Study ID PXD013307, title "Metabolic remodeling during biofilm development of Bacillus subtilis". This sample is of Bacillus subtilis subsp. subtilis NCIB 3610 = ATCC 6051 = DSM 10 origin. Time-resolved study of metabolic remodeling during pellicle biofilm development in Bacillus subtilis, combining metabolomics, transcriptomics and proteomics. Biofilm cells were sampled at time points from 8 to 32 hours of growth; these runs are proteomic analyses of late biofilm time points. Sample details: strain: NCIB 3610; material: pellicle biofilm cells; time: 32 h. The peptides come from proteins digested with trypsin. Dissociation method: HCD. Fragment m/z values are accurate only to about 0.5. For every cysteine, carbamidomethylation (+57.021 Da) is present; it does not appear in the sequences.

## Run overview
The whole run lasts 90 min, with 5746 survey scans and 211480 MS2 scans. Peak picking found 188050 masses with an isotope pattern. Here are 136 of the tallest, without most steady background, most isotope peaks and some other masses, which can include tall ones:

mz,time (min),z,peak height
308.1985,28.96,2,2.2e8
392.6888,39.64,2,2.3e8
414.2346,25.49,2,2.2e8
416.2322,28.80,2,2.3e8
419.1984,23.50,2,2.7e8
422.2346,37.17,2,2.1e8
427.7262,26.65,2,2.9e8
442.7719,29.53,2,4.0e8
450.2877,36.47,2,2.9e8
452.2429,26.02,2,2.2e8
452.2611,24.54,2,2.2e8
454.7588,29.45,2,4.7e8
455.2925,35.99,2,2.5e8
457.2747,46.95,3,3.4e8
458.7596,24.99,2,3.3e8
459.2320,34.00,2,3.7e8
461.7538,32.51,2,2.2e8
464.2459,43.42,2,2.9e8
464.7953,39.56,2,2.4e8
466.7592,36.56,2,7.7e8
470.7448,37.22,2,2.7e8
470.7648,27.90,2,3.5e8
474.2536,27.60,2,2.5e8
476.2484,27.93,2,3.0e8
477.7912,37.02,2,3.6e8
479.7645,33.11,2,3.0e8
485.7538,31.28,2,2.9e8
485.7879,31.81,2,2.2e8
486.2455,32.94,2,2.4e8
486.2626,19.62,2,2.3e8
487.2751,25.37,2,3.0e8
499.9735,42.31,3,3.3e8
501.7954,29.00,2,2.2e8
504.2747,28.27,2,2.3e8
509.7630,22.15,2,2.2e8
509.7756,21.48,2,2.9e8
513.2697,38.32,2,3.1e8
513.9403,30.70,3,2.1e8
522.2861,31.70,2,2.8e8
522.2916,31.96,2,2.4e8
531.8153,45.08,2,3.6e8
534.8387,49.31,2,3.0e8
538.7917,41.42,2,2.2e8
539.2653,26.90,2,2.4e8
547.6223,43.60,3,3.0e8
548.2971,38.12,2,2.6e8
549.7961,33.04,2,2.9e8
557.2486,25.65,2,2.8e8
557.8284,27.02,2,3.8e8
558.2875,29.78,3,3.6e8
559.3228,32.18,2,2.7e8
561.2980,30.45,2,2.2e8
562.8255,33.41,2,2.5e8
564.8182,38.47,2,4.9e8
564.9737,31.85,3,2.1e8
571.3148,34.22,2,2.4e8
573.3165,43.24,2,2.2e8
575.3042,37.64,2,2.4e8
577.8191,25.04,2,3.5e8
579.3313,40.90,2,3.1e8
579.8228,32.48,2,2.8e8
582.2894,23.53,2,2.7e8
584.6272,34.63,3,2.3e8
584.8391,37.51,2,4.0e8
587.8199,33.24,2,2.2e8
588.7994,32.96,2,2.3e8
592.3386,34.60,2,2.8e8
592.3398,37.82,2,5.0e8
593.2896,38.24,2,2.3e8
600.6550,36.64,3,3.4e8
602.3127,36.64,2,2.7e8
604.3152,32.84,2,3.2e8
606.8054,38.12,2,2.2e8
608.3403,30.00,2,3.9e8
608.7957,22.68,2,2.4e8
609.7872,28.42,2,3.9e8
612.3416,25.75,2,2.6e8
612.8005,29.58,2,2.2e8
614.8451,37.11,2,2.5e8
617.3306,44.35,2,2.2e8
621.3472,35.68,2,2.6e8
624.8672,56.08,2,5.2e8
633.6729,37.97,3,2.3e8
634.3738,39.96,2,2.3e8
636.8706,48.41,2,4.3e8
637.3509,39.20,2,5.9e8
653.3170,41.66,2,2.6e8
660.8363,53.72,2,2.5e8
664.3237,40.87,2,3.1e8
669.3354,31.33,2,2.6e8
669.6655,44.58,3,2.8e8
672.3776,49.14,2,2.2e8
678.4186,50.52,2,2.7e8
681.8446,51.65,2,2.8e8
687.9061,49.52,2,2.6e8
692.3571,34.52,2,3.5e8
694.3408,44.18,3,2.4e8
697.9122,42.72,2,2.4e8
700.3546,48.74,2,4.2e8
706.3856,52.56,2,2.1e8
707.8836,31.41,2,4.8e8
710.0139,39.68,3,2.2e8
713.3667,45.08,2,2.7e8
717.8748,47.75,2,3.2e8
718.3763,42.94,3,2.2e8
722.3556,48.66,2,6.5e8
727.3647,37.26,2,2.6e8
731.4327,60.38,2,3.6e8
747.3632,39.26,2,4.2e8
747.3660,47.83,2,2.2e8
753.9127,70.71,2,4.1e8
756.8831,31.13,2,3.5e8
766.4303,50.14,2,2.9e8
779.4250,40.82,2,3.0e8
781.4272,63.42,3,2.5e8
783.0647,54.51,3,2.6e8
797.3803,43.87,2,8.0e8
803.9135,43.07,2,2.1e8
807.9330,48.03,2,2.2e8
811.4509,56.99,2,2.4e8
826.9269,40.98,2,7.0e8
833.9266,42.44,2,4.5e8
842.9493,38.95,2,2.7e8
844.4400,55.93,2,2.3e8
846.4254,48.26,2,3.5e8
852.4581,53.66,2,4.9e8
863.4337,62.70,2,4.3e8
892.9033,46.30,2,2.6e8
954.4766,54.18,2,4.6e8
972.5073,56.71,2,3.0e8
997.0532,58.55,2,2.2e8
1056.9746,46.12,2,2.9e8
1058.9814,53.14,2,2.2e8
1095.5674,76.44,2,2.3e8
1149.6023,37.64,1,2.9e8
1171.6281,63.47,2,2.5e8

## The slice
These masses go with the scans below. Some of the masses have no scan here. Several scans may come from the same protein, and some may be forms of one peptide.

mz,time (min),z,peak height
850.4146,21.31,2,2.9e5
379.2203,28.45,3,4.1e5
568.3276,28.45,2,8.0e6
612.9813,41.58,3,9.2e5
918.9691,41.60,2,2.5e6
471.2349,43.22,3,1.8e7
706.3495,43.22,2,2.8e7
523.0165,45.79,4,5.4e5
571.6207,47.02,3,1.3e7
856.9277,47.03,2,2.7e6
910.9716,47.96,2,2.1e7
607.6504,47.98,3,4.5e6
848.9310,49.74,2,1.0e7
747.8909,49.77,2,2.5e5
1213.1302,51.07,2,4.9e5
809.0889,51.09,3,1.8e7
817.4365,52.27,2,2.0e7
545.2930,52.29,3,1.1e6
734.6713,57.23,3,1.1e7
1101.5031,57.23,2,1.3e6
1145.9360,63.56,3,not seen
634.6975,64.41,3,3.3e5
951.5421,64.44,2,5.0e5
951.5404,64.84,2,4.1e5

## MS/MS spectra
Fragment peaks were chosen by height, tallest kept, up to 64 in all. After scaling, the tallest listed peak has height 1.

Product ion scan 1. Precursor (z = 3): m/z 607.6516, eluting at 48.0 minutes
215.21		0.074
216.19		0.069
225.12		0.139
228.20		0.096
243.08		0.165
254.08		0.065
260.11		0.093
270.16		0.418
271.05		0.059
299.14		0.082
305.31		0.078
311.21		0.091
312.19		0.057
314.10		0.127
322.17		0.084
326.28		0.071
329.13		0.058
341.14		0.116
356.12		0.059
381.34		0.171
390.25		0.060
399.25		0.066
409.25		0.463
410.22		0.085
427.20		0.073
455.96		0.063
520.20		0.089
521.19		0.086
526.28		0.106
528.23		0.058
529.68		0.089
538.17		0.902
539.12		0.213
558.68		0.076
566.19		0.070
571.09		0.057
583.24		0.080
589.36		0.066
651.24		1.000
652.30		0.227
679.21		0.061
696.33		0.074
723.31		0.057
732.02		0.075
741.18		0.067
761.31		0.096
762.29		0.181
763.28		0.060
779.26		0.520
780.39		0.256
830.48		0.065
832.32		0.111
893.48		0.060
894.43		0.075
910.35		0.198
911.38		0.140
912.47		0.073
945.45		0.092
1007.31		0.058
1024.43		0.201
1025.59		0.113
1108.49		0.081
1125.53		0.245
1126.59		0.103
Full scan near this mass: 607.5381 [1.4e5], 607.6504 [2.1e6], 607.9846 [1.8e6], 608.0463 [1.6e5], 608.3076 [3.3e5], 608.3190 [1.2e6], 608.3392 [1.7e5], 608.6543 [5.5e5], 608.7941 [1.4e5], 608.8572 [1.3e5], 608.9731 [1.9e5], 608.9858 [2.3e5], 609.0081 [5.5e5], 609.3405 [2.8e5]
Interpretation: GIVAQNLTNMQIESFR - 0.99
Protein: Succinate dehydrogenase flavoprotein subunit (sdhA, P08065)
Fragment ions: b3 (270.16), y2 (322.17), y5^2+ (326.28), b4 (341.14), b8^2+ (399.25), y3 (409.25), y3 isotope (410.22), y4-18 (520.20), y4 (538.17), y4 isotope (539.12), b6-17 (566.19), b6 (583.24), y5 (651.24), y5 isotope (652.30), b7-17 (679.21), b7 (696.33), y6-18 (761.31), y6-17 (762.29), y6-17 isotope (763.28), y6 (779.26), y6 isotope (780.39), b9-17 (894.43), y7 (910.35), y8 (1024.43), y8 isotope (1025.59), y9 (1125.53), y9 isotope (1126.59)

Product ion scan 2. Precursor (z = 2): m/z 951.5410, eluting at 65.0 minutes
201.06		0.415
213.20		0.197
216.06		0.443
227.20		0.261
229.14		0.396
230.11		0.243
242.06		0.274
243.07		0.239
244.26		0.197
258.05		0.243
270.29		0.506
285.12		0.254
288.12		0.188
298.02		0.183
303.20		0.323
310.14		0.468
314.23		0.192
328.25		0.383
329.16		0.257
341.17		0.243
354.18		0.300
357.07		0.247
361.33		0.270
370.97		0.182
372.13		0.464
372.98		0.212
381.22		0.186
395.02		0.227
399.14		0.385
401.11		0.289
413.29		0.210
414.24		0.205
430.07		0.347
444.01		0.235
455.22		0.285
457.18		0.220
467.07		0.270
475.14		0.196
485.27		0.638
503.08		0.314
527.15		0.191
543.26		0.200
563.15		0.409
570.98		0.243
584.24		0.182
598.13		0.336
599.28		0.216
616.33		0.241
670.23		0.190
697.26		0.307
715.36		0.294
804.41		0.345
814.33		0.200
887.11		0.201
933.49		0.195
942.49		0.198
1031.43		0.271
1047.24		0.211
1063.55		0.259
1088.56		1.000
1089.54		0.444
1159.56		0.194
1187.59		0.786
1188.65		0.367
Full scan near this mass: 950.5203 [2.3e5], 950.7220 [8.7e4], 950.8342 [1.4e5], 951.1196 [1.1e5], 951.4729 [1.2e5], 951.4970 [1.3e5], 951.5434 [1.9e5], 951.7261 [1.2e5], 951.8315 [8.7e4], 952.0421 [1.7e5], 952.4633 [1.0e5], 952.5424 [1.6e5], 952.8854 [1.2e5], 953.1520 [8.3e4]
Interpretation: SQSSIIVVGGGLAGLMATIK - 0.99
Protein: Succinate dehydrogenase flavoprotein subunit (sdhA, P08065)
Fragment ions: b2 (216.06), y2-18 (242.06), b3-18 (285.12), b3 (303.20), y3 (361.33), b4-18 (372.13), a5 (475.14), b5-18 (485.27), b5 (503.08), y5 (563.15), b6 (616.33), b7-18 (697.26), b7 (715.36), y8 (804.41), b8 (814.33), parent-18^2+ (942.49), y11 (1031.43), y12 (1088.56), y12 isotope (1089.54), y13 (1187.59), y13 isotope (1188.65)

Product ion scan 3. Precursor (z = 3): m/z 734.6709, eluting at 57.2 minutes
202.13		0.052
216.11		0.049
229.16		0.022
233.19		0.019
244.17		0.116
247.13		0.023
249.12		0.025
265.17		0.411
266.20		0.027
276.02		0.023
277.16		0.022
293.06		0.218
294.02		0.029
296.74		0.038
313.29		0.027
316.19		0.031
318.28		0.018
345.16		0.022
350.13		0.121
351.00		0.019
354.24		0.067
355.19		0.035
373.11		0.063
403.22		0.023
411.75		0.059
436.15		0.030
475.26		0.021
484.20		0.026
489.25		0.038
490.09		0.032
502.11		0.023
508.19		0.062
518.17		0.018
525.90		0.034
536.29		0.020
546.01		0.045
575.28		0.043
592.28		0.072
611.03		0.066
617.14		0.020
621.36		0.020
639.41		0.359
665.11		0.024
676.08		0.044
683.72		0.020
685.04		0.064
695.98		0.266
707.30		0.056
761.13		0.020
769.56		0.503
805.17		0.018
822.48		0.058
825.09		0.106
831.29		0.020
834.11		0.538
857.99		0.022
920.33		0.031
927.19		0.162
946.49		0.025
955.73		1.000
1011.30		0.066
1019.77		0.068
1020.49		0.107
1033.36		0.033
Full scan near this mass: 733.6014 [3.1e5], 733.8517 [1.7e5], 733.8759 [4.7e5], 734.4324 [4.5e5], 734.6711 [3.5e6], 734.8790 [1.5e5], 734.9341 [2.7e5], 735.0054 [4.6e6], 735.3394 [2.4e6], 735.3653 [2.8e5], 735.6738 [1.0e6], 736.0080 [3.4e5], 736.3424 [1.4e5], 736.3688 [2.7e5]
Interpretation: YEGWEFLGAVLDDDRTCR - 0.99
Protein: Succinate dehydrogenase flavoprotein subunit (sdhA, P08065)
Fragment ions: a2 (265.17), b2 (293.06), b3 (350.13), b3 isotope (351.00), y3 (436.15), b4 (536.29), y4 (592.28), y11^2+ (639.41), y12^2+ (695.98), y5 (707.30), y13^2+ (769.56), y6 (822.48), y14-18^2+ (825.09), y14^2+ (834.11), y7-17 (920.33), y15^2+ (927.19), y16^2+ (955.73)

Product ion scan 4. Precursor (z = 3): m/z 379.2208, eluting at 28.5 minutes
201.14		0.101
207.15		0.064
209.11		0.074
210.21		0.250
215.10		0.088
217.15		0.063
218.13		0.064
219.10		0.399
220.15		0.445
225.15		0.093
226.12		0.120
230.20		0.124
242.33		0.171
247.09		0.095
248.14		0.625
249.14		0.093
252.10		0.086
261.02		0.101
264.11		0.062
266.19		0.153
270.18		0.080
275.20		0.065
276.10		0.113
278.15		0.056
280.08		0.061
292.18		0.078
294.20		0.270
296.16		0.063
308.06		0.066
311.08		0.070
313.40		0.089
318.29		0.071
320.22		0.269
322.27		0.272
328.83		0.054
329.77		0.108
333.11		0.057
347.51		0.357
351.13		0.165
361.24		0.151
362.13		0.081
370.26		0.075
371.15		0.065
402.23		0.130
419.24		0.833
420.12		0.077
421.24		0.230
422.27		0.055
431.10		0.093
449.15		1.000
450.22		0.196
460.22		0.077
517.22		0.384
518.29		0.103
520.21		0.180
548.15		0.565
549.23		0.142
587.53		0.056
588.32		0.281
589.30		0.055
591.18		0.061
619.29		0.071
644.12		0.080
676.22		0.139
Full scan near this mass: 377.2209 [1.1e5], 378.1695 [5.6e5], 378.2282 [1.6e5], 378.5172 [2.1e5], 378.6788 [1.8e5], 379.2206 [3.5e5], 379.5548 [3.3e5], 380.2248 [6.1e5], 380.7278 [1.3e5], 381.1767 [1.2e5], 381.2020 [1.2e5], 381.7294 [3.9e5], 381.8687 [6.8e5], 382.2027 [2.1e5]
Interpretation: RYEVAGLVTK - 0.99
Protein: Succinate dehydrogenase flavoprotein subunit (sdhA, P08065)
Fragment ions: b3^2+ (225.15), y2 (248.14), a2 (292.18), b2 (320.22), a3 (421.24), b3-18 (431.10), b3 (449.15), b3 isotope (450.22), y4 (460.22), y5 (517.22), y5 isotope (518.29), b4 (548.15), b4 isotope (549.23), y6 (588.32), y6 isotope (589.30), b5 (619.29), b6 (676.22)

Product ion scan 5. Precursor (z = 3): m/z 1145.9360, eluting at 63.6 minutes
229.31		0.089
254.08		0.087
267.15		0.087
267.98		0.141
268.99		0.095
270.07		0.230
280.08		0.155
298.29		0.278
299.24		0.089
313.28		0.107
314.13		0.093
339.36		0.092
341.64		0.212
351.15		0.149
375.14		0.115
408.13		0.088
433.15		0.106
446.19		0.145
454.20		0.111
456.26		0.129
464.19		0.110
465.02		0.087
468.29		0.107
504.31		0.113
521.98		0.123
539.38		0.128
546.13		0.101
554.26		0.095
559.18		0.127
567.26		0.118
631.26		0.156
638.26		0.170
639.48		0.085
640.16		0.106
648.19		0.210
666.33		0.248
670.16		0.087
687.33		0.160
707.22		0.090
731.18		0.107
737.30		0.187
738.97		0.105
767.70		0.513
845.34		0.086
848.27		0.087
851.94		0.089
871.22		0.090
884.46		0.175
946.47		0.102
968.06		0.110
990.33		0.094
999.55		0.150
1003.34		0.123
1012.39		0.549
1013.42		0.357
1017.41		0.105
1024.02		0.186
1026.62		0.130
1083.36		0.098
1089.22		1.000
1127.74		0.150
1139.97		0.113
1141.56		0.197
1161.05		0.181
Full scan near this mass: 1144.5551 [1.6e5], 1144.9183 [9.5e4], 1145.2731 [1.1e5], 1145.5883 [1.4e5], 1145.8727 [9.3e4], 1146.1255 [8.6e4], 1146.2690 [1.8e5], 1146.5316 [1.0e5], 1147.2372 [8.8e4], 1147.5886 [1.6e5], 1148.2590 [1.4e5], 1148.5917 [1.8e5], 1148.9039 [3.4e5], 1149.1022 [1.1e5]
Interpretation: GIVAQNLTNMQIESFRSDAVIMATGGPGIIFGK - 0.90
Protein: Succinate dehydrogenase flavoprotein subunit (sdhA, P08065)
Fragment ions: b3 (270.07), y3 (351.15), y4 (464.19), y9 (845.34), y10 (946.47), y11-18 (999.55), y20^2+ (1012.39), y11 (1017.41), y31^3+ (1089.22), parent-18^3+ (1139.97)

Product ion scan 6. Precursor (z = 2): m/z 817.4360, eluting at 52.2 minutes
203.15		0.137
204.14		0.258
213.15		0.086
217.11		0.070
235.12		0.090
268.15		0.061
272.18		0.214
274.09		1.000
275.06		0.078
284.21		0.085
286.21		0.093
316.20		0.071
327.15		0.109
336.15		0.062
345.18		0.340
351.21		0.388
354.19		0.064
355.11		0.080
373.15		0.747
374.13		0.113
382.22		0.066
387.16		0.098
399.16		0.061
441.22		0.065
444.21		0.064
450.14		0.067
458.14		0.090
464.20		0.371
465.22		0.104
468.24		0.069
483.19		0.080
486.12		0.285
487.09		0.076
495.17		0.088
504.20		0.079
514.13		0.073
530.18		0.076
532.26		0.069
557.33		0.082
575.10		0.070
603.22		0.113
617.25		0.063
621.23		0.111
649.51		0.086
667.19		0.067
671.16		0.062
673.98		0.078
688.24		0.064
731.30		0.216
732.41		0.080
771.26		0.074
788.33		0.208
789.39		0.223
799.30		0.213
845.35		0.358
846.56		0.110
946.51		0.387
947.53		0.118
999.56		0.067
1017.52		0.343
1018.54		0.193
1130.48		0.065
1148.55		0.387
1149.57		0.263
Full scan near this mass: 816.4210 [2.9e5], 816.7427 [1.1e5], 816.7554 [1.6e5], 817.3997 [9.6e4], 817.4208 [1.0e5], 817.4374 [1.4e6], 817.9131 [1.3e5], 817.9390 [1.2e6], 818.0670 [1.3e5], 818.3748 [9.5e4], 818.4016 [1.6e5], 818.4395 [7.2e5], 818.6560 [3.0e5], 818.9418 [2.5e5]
Relative to scan 5, this peptide measures about 1801.93 Da lighter. Shared peaks include that scan's y3, y4, y9, y10 and y11.
Interpretation: SDAVIMATGGPGIIFGK - 0.99
Protein: Succinate dehydrogenase flavoprotein subunit (sdhA, P08065)
Fragment ions: b2 (203.15), y2 (204.14), b3 (274.09), a4 (345.18), y3 (351.21), b4-18 (355.11), b4 (373.15), b4 isotope (374.13), a5 (458.14), y4 (464.20), y4 isotope (465.22), b5-18 (468.24), b5 (486.12), b5 isotope (487.09), b6 (617.25), b7 (688.24), y7 (731.30), y7 isotope (732.41), b8-18 (771.26), y8 (788.33), b8 (789.39), y9 (845.35), y10 (946.51), y10 isotope (947.53), y11-18 (999.56), y11 (1017.52), y11 isotope (1018.54), y12-18 (1130.48), y12 (1148.55), y12 isotope (1149.57)

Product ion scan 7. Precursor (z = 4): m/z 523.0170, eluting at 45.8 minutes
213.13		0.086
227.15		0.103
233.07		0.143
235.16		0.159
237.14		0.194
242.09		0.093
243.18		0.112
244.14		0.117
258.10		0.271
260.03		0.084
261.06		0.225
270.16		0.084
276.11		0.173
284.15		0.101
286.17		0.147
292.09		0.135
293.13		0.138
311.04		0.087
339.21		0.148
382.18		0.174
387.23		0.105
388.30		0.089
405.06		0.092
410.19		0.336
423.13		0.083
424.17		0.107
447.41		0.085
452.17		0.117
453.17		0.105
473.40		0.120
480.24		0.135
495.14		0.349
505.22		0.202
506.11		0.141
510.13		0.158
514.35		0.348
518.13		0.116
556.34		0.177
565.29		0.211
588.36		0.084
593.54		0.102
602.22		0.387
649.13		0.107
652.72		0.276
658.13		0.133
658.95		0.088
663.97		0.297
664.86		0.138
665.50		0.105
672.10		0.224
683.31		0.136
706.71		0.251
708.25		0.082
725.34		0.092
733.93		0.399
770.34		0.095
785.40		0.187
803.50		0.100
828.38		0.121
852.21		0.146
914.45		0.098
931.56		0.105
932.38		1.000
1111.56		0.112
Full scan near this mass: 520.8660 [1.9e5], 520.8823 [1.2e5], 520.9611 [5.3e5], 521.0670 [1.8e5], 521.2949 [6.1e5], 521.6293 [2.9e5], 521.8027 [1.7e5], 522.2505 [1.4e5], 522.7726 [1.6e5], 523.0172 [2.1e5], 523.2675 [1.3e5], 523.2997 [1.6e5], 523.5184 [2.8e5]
Interpretation: VWTYKDGKPWYFLEEK - 0.99
Protein: Succinate dehydrogenase flavoprotein subunit (sdhA, P08065)
Fragment ions: a2 or y2-18 (258.10), y2 (276.11), b2 (286.17), b3 (387.23), y3 (405.06), y12^3+ (514.35), y4 (518.13), y8^2+ (556.34), y14^3+ (602.22), y10^2+ (649.13), y5 (665.50), y11^2+ (706.71), y12^2+ (770.34), y6 (828.38), y13^2+ (852.21), y8 (1111.56)

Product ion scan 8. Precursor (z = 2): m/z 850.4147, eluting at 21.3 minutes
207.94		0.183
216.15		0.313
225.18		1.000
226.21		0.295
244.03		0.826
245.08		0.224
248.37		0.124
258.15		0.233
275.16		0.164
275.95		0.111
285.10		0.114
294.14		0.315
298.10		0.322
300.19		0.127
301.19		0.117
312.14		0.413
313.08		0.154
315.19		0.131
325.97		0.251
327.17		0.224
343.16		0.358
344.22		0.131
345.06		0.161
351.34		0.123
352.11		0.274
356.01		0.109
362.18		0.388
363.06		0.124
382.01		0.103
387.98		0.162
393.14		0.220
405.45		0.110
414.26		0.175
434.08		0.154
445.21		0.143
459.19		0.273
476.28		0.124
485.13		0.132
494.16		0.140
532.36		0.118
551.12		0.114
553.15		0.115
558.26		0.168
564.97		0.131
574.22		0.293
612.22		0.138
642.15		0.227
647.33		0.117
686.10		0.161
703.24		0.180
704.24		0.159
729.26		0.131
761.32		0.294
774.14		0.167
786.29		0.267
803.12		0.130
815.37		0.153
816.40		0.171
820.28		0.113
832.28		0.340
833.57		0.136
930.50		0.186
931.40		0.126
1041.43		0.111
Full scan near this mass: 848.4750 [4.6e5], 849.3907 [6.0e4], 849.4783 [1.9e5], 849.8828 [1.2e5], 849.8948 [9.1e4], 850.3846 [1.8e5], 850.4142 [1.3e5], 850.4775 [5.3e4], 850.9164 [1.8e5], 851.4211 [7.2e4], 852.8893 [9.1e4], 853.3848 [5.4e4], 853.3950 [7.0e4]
Interpretation: SHSVCAQGGINGAVNTK - 0.99
Protein: Succinate dehydrogenase flavoprotein subunit (sdhA, P08065)
Fragment ions: b2 (225.18), b3-18 (294.14), b3 (312.14), y3 (362.18), y3 isotope (363.06), b4-18 (393.14), y5 (532.36), b5-18 (553.15), b6 (642.15), y7 (703.24), y8 (816.40), y10 (930.50), y10 isotope (931.40)

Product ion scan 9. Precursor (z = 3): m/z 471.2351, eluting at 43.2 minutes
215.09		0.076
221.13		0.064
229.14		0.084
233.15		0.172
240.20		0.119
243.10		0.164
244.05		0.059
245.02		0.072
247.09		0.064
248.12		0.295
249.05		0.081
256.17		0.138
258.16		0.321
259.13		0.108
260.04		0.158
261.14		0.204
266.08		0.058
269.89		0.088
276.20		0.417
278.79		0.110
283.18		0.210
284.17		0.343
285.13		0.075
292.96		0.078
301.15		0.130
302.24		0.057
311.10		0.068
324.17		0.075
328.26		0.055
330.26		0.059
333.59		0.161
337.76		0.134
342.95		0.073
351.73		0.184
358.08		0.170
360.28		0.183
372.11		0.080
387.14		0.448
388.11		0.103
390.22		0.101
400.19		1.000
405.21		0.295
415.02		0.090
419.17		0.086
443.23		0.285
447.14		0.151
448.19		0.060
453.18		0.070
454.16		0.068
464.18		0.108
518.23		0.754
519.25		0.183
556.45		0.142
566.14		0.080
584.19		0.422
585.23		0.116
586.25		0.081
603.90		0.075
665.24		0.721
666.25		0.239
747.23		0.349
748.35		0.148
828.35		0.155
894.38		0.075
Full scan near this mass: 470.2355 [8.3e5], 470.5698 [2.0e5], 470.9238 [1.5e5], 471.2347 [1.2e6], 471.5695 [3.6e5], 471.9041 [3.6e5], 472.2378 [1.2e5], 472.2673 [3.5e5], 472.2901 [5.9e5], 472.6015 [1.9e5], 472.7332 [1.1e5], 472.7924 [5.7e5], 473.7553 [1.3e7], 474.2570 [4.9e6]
Compared with scan 7, the neutral mass is about 677.36 Da lighter. Shared peaks include that scan's y2, y3, y4, y5, y6 and y8^2+.
Interpretation: DGKPWYFLEEK - 0.99
Protein: Succinate dehydrogenase flavoprotein subunit (sdhA, P08065)
Fragment ions: y2 (276.20), b3-18 (283.18), b3 (301.15), y5-18^2+ (324.17), y5^2+ (333.59), y3 (405.21), y6^2+ (415.02), y4 (518.23), y4 isotope (519.25), y8^2+ (556.45), b5 (584.19), b5 isotope (585.23), y5 (665.24), y5 isotope (666.25), b6 (747.23), b6 isotope (748.35), y6 (828.35), b7 (894.38)

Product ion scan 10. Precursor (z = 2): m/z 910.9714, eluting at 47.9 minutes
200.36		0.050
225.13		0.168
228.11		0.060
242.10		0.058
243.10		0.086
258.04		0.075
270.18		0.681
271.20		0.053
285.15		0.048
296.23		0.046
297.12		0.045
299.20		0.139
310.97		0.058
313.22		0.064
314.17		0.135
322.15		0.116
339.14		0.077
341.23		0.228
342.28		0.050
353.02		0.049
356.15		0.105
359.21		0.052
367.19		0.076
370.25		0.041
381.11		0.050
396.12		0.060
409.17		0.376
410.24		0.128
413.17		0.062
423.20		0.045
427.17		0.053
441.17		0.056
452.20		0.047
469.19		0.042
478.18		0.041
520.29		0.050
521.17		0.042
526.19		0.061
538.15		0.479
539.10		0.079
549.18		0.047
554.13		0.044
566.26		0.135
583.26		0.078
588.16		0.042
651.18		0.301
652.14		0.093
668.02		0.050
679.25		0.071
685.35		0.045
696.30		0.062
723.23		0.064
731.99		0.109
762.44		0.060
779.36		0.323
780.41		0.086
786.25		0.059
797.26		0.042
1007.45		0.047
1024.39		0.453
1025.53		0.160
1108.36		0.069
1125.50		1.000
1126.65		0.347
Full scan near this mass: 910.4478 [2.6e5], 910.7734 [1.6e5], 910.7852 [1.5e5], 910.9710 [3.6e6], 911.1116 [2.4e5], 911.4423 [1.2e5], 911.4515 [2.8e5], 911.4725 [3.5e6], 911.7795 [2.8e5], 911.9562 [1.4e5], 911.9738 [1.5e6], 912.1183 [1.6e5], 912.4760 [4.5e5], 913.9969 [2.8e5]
The same neutral mass as scan 1, in a different charge state and at about the same time. Shared peaks include scan 1's b7, y2, y3, y4, y5, y6, y8 and y9.
Interpretation: GIVAQNLTNMQIESFR - 0.99
Protein: Succinate dehydrogenase flavoprotein subunit (sdhA, P08065)
Fragment ions: a3 (242.10), b3 (270.18), a4 (313.22), y2 (322.15), b4 (341.23), y3 (409.17), y3 isotope (410.24), a5 (441.17), b5-17 (452.20), b5 (469.19), y4-18 (520.29), y4 (538.15), y4 isotope (539.10), b6-17 (566.26), b6 (583.26), y5 (651.18), y5 isotope (652.14), b7-17 (679.25), b7 (696.30), y12-18^2+ (731.99), y6 (779.36), y8-17 (1007.45), y8 (1024.39), y8 isotope (1025.53), y9 (1125.50), y9 isotope (1126.65)

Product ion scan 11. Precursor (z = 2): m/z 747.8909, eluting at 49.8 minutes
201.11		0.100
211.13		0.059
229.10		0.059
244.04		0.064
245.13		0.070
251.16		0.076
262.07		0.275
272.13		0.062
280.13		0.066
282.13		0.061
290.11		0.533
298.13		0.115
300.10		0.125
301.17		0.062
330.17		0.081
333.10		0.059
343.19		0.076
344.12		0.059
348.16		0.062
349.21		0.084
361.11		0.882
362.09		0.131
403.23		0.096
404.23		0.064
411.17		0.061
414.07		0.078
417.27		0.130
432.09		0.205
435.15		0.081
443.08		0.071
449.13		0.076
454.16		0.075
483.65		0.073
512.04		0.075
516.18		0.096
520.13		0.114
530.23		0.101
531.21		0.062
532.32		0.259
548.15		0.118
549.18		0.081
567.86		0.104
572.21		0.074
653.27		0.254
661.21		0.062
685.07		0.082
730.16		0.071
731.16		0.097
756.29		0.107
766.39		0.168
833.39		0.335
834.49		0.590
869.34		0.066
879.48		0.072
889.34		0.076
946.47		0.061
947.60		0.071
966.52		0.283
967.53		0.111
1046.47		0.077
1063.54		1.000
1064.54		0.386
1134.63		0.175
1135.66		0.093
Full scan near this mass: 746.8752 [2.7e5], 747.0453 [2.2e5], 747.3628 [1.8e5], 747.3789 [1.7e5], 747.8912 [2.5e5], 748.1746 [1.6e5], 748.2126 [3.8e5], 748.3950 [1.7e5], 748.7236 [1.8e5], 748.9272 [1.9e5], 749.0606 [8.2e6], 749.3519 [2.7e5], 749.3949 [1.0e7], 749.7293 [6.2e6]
Interpretation: CEAAPSIIHLLDR - 0.99
Protein: Succinate dehydrogenase flavoprotein subunit (sdhA, P08065)
Fragment ions: a2 (262.07), y2 (290.11), a3 (333.10), b3-18 (343.19), b3 (361.11), b3 isotope (362.09), y3 (403.23), b4-18 (414.07), b4 (432.09), y8^2+ (483.65), y4 (516.18), y9^2+ (532.32), y10^2+ (567.86), y5 (653.27), y6 (766.39), y7 (879.48), y8 (966.52), y8 isotope (967.53), y9-17 (1046.47), y9 (1063.54), y9 isotope (1064.54), y10 (1134.63), y10 isotope (1135.66)

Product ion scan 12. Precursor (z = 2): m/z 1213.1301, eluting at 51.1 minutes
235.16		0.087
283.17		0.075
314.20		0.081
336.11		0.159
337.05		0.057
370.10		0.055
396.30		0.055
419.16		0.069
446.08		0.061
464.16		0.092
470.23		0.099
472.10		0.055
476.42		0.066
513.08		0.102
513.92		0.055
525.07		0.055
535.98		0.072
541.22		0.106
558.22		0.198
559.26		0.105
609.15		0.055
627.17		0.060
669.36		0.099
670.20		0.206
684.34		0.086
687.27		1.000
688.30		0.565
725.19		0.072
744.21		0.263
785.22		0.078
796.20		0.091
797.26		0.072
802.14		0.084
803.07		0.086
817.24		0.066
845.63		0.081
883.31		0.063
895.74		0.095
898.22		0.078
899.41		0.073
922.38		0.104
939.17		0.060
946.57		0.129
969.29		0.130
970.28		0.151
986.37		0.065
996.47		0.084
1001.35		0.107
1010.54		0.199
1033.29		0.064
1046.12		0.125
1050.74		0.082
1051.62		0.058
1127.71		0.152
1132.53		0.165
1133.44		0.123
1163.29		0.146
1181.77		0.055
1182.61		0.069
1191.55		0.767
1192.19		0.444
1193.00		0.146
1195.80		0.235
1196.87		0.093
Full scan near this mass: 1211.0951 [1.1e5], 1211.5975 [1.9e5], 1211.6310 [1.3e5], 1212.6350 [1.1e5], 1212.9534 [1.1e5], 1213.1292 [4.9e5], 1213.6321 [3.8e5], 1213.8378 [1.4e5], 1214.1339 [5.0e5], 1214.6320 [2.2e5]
Interpretation: TAYAGATTGQQLLYALDEQVRR - 0.90
Protein: Succinate dehydrogenase flavoprotein subunit (sdhA, P08065)
Fragment ions: b3 (336.11), b5-18 (446.08), b5 (464.16), y4-17 (541.22), y4 (558.22), y5-18 (669.36), y5-17 (670.20), y5 (687.27), y5 isotope (688.30), y6-17 (785.22), y6 (802.14), b10 (922.38), y8 (986.37), b11-17 (1033.29), y9-17 (1132.53), y9-17 isotope (1133.44), b12 (1163.29)

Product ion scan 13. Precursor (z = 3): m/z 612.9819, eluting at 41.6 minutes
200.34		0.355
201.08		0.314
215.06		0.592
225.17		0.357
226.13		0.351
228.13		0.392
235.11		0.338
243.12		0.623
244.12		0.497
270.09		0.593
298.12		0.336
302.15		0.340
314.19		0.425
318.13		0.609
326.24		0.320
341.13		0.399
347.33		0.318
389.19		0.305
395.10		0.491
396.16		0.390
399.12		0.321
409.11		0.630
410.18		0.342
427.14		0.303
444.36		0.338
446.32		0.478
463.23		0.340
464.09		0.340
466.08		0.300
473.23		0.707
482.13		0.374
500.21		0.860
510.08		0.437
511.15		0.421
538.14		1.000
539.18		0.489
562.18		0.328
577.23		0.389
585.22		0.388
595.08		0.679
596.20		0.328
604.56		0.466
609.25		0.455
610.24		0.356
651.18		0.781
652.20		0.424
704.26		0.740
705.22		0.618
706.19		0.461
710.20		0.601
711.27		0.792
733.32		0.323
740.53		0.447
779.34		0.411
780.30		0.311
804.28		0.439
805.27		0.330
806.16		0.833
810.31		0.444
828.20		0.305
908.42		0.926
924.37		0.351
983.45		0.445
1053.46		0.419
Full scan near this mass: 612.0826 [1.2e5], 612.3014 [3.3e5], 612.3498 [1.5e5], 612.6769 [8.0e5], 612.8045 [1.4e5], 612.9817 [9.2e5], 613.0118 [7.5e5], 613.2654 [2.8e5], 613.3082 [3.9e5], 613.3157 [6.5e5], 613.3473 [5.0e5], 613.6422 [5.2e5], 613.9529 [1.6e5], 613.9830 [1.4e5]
Against scan 1, this peptide measures about 15.99 Da heavier. Shared peaks include that scan's b3, b4, b8^2+, y3, y4, y5 and y6.
Interpretation: GIVAQNLTNM[Oxidation]QIESFR - 0.90
Protein: Succinate dehydrogenase flavoprotein subunit (sdhA, P08065)
Fragment ions: b3 (270.09), b4 (341.13), b8^2+ (399.12), y3 (409.11), y4 (538.14), y5 (651.18), y5 isotope (652.20), y6 (779.34)

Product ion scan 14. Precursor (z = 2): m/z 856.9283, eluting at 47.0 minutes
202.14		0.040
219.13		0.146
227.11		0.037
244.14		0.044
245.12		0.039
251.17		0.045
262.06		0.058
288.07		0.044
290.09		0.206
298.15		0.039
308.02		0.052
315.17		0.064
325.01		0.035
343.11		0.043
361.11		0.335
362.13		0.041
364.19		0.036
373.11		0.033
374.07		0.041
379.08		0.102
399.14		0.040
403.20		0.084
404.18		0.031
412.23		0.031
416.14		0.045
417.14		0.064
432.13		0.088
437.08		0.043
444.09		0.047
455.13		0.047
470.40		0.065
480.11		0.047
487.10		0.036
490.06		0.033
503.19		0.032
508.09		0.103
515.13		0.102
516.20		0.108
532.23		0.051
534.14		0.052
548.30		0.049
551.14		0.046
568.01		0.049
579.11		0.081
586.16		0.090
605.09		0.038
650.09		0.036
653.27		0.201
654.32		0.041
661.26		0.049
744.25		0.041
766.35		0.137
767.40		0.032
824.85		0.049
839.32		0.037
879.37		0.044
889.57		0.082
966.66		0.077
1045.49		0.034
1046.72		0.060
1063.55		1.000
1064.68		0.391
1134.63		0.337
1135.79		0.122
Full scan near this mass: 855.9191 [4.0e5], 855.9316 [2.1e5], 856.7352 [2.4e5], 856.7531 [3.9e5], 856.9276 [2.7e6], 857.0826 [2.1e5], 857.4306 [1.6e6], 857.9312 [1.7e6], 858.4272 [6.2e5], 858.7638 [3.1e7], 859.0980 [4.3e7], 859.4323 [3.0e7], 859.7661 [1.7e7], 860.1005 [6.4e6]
Against scan 11, this peptide measures about 218.07 Da heavier. Recurring here: scan 11's y3, y4, y5, y6, y8, y9, y9^2+ and y10. Moved by the same mass: scan 11's b3 to 579.11 (b5 here), b4 to 650.09 (b6 here).
Interpretation: AM[Oxidation]CEAAPSIIHLLDR - 0.99
Protein: Succinate dehydrogenase flavoprotein subunit (sdhA, P08065)
Fragment ions: b2 (219.13), y2 (290.09), b3-18 (361.11), b3-18 isotope (362.13), b3 (379.08), y3 (403.20), y3 isotope (404.18), a4 (480.11), b4-18 (490.06), b4 (508.09), y4 (516.20), y9^2+ (532.23), a5 (551.14), b5 (579.11), b6 (650.09), y5 (653.27), y5 isotope (654.32), y6 (766.35), y6 isotope (767.40), y8 (966.66), y9-18 (1045.49), y9 (1063.55), y9 isotope (1064.68), y10 (1134.63), y10 isotope (1135.79)

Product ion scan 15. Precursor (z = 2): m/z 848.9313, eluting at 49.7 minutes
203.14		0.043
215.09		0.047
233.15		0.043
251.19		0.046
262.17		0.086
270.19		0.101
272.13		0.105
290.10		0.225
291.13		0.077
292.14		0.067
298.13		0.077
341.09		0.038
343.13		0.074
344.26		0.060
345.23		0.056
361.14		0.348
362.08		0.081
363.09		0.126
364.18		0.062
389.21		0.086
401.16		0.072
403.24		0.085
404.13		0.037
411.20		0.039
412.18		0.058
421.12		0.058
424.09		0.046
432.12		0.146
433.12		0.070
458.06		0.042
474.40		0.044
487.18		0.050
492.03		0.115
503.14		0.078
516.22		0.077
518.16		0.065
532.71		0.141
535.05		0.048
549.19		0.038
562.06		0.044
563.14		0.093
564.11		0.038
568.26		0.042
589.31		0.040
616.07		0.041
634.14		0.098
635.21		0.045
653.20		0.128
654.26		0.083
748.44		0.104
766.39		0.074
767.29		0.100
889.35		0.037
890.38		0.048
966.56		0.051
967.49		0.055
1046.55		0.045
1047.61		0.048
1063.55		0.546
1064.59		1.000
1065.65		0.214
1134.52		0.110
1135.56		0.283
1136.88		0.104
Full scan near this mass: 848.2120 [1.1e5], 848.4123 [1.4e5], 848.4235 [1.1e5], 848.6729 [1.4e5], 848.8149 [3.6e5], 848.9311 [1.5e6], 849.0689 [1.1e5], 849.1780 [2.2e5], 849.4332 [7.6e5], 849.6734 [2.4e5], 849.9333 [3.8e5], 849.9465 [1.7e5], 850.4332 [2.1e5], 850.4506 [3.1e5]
Compared with scan 14, this peptide measures about 15.99 Da lighter. The peaks in common include that scan's y3, y4, y5, y6, y8, y9, y9^2+ and y10. Moved by the same mass: that scan's b2 to 203.14, b3 to 363.09, b4 to 492.03, b5 to 563.14, b6 to 634.14.
Interpretation: AMCEAAPSIIHLLDR - 0.99
Protein: Succinate dehydrogenase flavoprotein subunit (sdhA, P08065)
Fragment ions: b2 (203.14), y2-18 (272.13), y2 (290.10), b3 (363.09), y3 (403.24), b4 (492.03), y4 (516.22), y9^2+ (532.71), a5 (535.05), b5 (563.14), b5 isotope (564.11), b6-18 (616.07), b6 (634.14), y5 (653.20), y6 (766.39), y8 (966.56), y9-17 (1046.55), y9 (1063.55), y10 (1134.52)

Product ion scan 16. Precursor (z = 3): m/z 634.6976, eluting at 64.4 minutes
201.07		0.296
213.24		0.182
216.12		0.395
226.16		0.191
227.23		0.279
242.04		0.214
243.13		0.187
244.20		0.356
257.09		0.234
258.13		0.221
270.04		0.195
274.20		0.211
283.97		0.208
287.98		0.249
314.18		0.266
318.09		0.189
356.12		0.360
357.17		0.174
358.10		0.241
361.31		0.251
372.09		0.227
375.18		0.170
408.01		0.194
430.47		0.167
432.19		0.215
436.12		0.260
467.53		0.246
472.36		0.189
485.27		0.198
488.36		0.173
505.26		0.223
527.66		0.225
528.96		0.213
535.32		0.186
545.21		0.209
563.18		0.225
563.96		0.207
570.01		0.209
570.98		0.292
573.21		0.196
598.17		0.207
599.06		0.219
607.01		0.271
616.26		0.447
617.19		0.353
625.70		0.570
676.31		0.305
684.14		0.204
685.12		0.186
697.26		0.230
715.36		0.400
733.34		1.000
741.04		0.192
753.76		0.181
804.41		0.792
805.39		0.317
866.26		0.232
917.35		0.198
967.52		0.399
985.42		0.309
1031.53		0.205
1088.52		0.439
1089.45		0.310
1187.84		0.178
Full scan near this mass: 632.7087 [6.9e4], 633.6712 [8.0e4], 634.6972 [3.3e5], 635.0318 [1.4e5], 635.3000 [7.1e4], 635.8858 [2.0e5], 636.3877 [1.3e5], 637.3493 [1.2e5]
The same neutral mass as scan 2, at another charge. Shared peaks include scan 2's b2, b6, b7, y3, y5, y8, y11 and y12.
Interpretation: SQSSIIVVGGGLAGLMATIK - 0.99
Protein: Succinate dehydrogenase flavoprotein subunit (sdhA, P08065)
Fragment ions: b2 (216.12), y3 (361.31), b4-18 (372.09), y4 (432.19), y5-18 or y12^2+ (545.21), y5 (563.18), b6-18 (598.17), b6 (616.26), y6 (676.31), b7-18 (697.26), b7 (715.36), y7 (733.34), y8 (804.41), y8 isotope (805.39), y9 (917.35), b11 (985.42), y11 (1031.53), y12 (1088.52), y12 isotope (1089.45)

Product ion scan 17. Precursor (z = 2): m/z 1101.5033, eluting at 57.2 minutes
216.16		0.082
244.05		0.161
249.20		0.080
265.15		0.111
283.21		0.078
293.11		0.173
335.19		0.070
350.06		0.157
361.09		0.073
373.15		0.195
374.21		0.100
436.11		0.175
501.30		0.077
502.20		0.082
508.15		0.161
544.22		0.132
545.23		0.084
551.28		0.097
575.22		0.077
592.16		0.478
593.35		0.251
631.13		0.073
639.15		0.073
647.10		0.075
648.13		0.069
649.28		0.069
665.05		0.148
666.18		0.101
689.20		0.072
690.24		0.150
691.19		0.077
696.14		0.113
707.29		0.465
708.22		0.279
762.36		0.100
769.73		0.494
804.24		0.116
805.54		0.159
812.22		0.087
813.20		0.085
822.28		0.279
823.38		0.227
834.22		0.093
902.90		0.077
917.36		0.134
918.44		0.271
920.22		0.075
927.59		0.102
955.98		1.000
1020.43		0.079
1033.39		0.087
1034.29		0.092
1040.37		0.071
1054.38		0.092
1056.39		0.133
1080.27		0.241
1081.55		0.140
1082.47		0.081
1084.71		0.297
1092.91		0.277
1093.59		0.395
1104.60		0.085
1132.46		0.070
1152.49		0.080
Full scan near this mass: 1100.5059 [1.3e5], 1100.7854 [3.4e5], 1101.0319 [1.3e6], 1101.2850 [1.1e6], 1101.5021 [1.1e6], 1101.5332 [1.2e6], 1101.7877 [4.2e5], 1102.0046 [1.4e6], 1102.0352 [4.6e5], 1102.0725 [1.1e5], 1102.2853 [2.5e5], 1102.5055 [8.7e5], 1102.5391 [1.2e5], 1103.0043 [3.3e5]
The same neutral mass as scan 3, in a different charge state and at about the same time. Shared peaks include scan 3's b2, b3, y3, y4, y5, y6, y11^2+ and y13^2+.
Interpretation: YEGWEFLGAVLDDDRTCR - 0.99
Protein: Succinate dehydrogenase flavoprotein subunit (sdhA, P08065)
Fragment ions: a2 (265.15), b2 (293.11), y2 (335.19), b3 (350.06), y3 (436.11), a4 (508.15), y4 (592.16), y11^2+ (639.15), b5-18 (647.10), b5 (665.05), y5-18 (689.20), y5-17 (690.24), y5-17 isotope (691.19), y5 (707.29), y5 isotope (708.22), y13^2+ (769.73), y6-18 (804.24), b6 (812.22), y6 (822.28), y7-17 (920.22), y17^2+ (1020.43), y8-17 (1033.39), y9-17 (1132.46), b10 (1152.49)

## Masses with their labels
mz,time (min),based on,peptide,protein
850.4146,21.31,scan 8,SHSVCAQGGINGAVNTK,sdhA
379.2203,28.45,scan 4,RYEVAGLVTK,sdhA
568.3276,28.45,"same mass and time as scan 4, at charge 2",RYEVAGLVTK,sdhA
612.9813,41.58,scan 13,GIVAQNLTNM[Oxidation]QIESFR,sdhA
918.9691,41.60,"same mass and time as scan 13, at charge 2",GIVAQNLTNM[Oxidation]QIESFR,sdhA
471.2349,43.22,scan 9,DGKPWYFLEEK,sdhA
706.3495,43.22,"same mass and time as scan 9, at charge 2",DGKPWYFLEEK,sdhA
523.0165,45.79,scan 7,VWTYKDGKPWYFLEEK,sdhA
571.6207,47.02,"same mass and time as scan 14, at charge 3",AM[Oxidation]CEAAPSIIHLLDR,sdhA
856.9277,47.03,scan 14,AM[Oxidation]CEAAPSIIHLLDR,sdhA
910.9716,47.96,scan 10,GIVAQNLTNMQIESFR,sdhA
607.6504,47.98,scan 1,GIVAQNLTNMQIESFR,sdhA
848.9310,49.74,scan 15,AMCEAAPSIIHLLDR,sdhA
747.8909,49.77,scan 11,CEAAPSIIHLLDR,sdhA
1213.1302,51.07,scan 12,TAYAGATTGQQLLYALDEQVRR,sdhA
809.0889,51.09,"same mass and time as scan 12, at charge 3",TAYAGATTGQQLLYALDEQVRR,sdhA
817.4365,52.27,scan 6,SDAVIMATGGPGIIFGK,sdhA
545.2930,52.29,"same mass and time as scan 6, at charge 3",SDAVIMATGGPGIIFGK,sdhA
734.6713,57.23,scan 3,YEGWEFLGAVLDDDRTCR,sdhA
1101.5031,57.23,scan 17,YEGWEFLGAVLDDDRTCR,sdhA
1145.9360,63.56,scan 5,GIVAQNLTNMQIESFRSDAVIMATGGPGIIFGK,sdhA
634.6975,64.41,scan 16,SQSSIIVVGGGLAGLMATIK,sdhA
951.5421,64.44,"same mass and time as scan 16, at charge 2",SQSSIIVVGGGLAGLMATIK,sdhA
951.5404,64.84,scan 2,SQSSIIVVGGGLAGLMATIK,sdhA

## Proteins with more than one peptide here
- Scans 1, 2, 3, 4, 5, 6, 7, 8, 9, 10, 11, 12, 13, 14, 15, 16 and 17: 12 peptides of Succinate dehydrogenase flavoprotein subunit (sdhA, P08065). These scans cover residues 2-21, 40-56, 84-98, 124-205 and 260-275 of its 586 residues.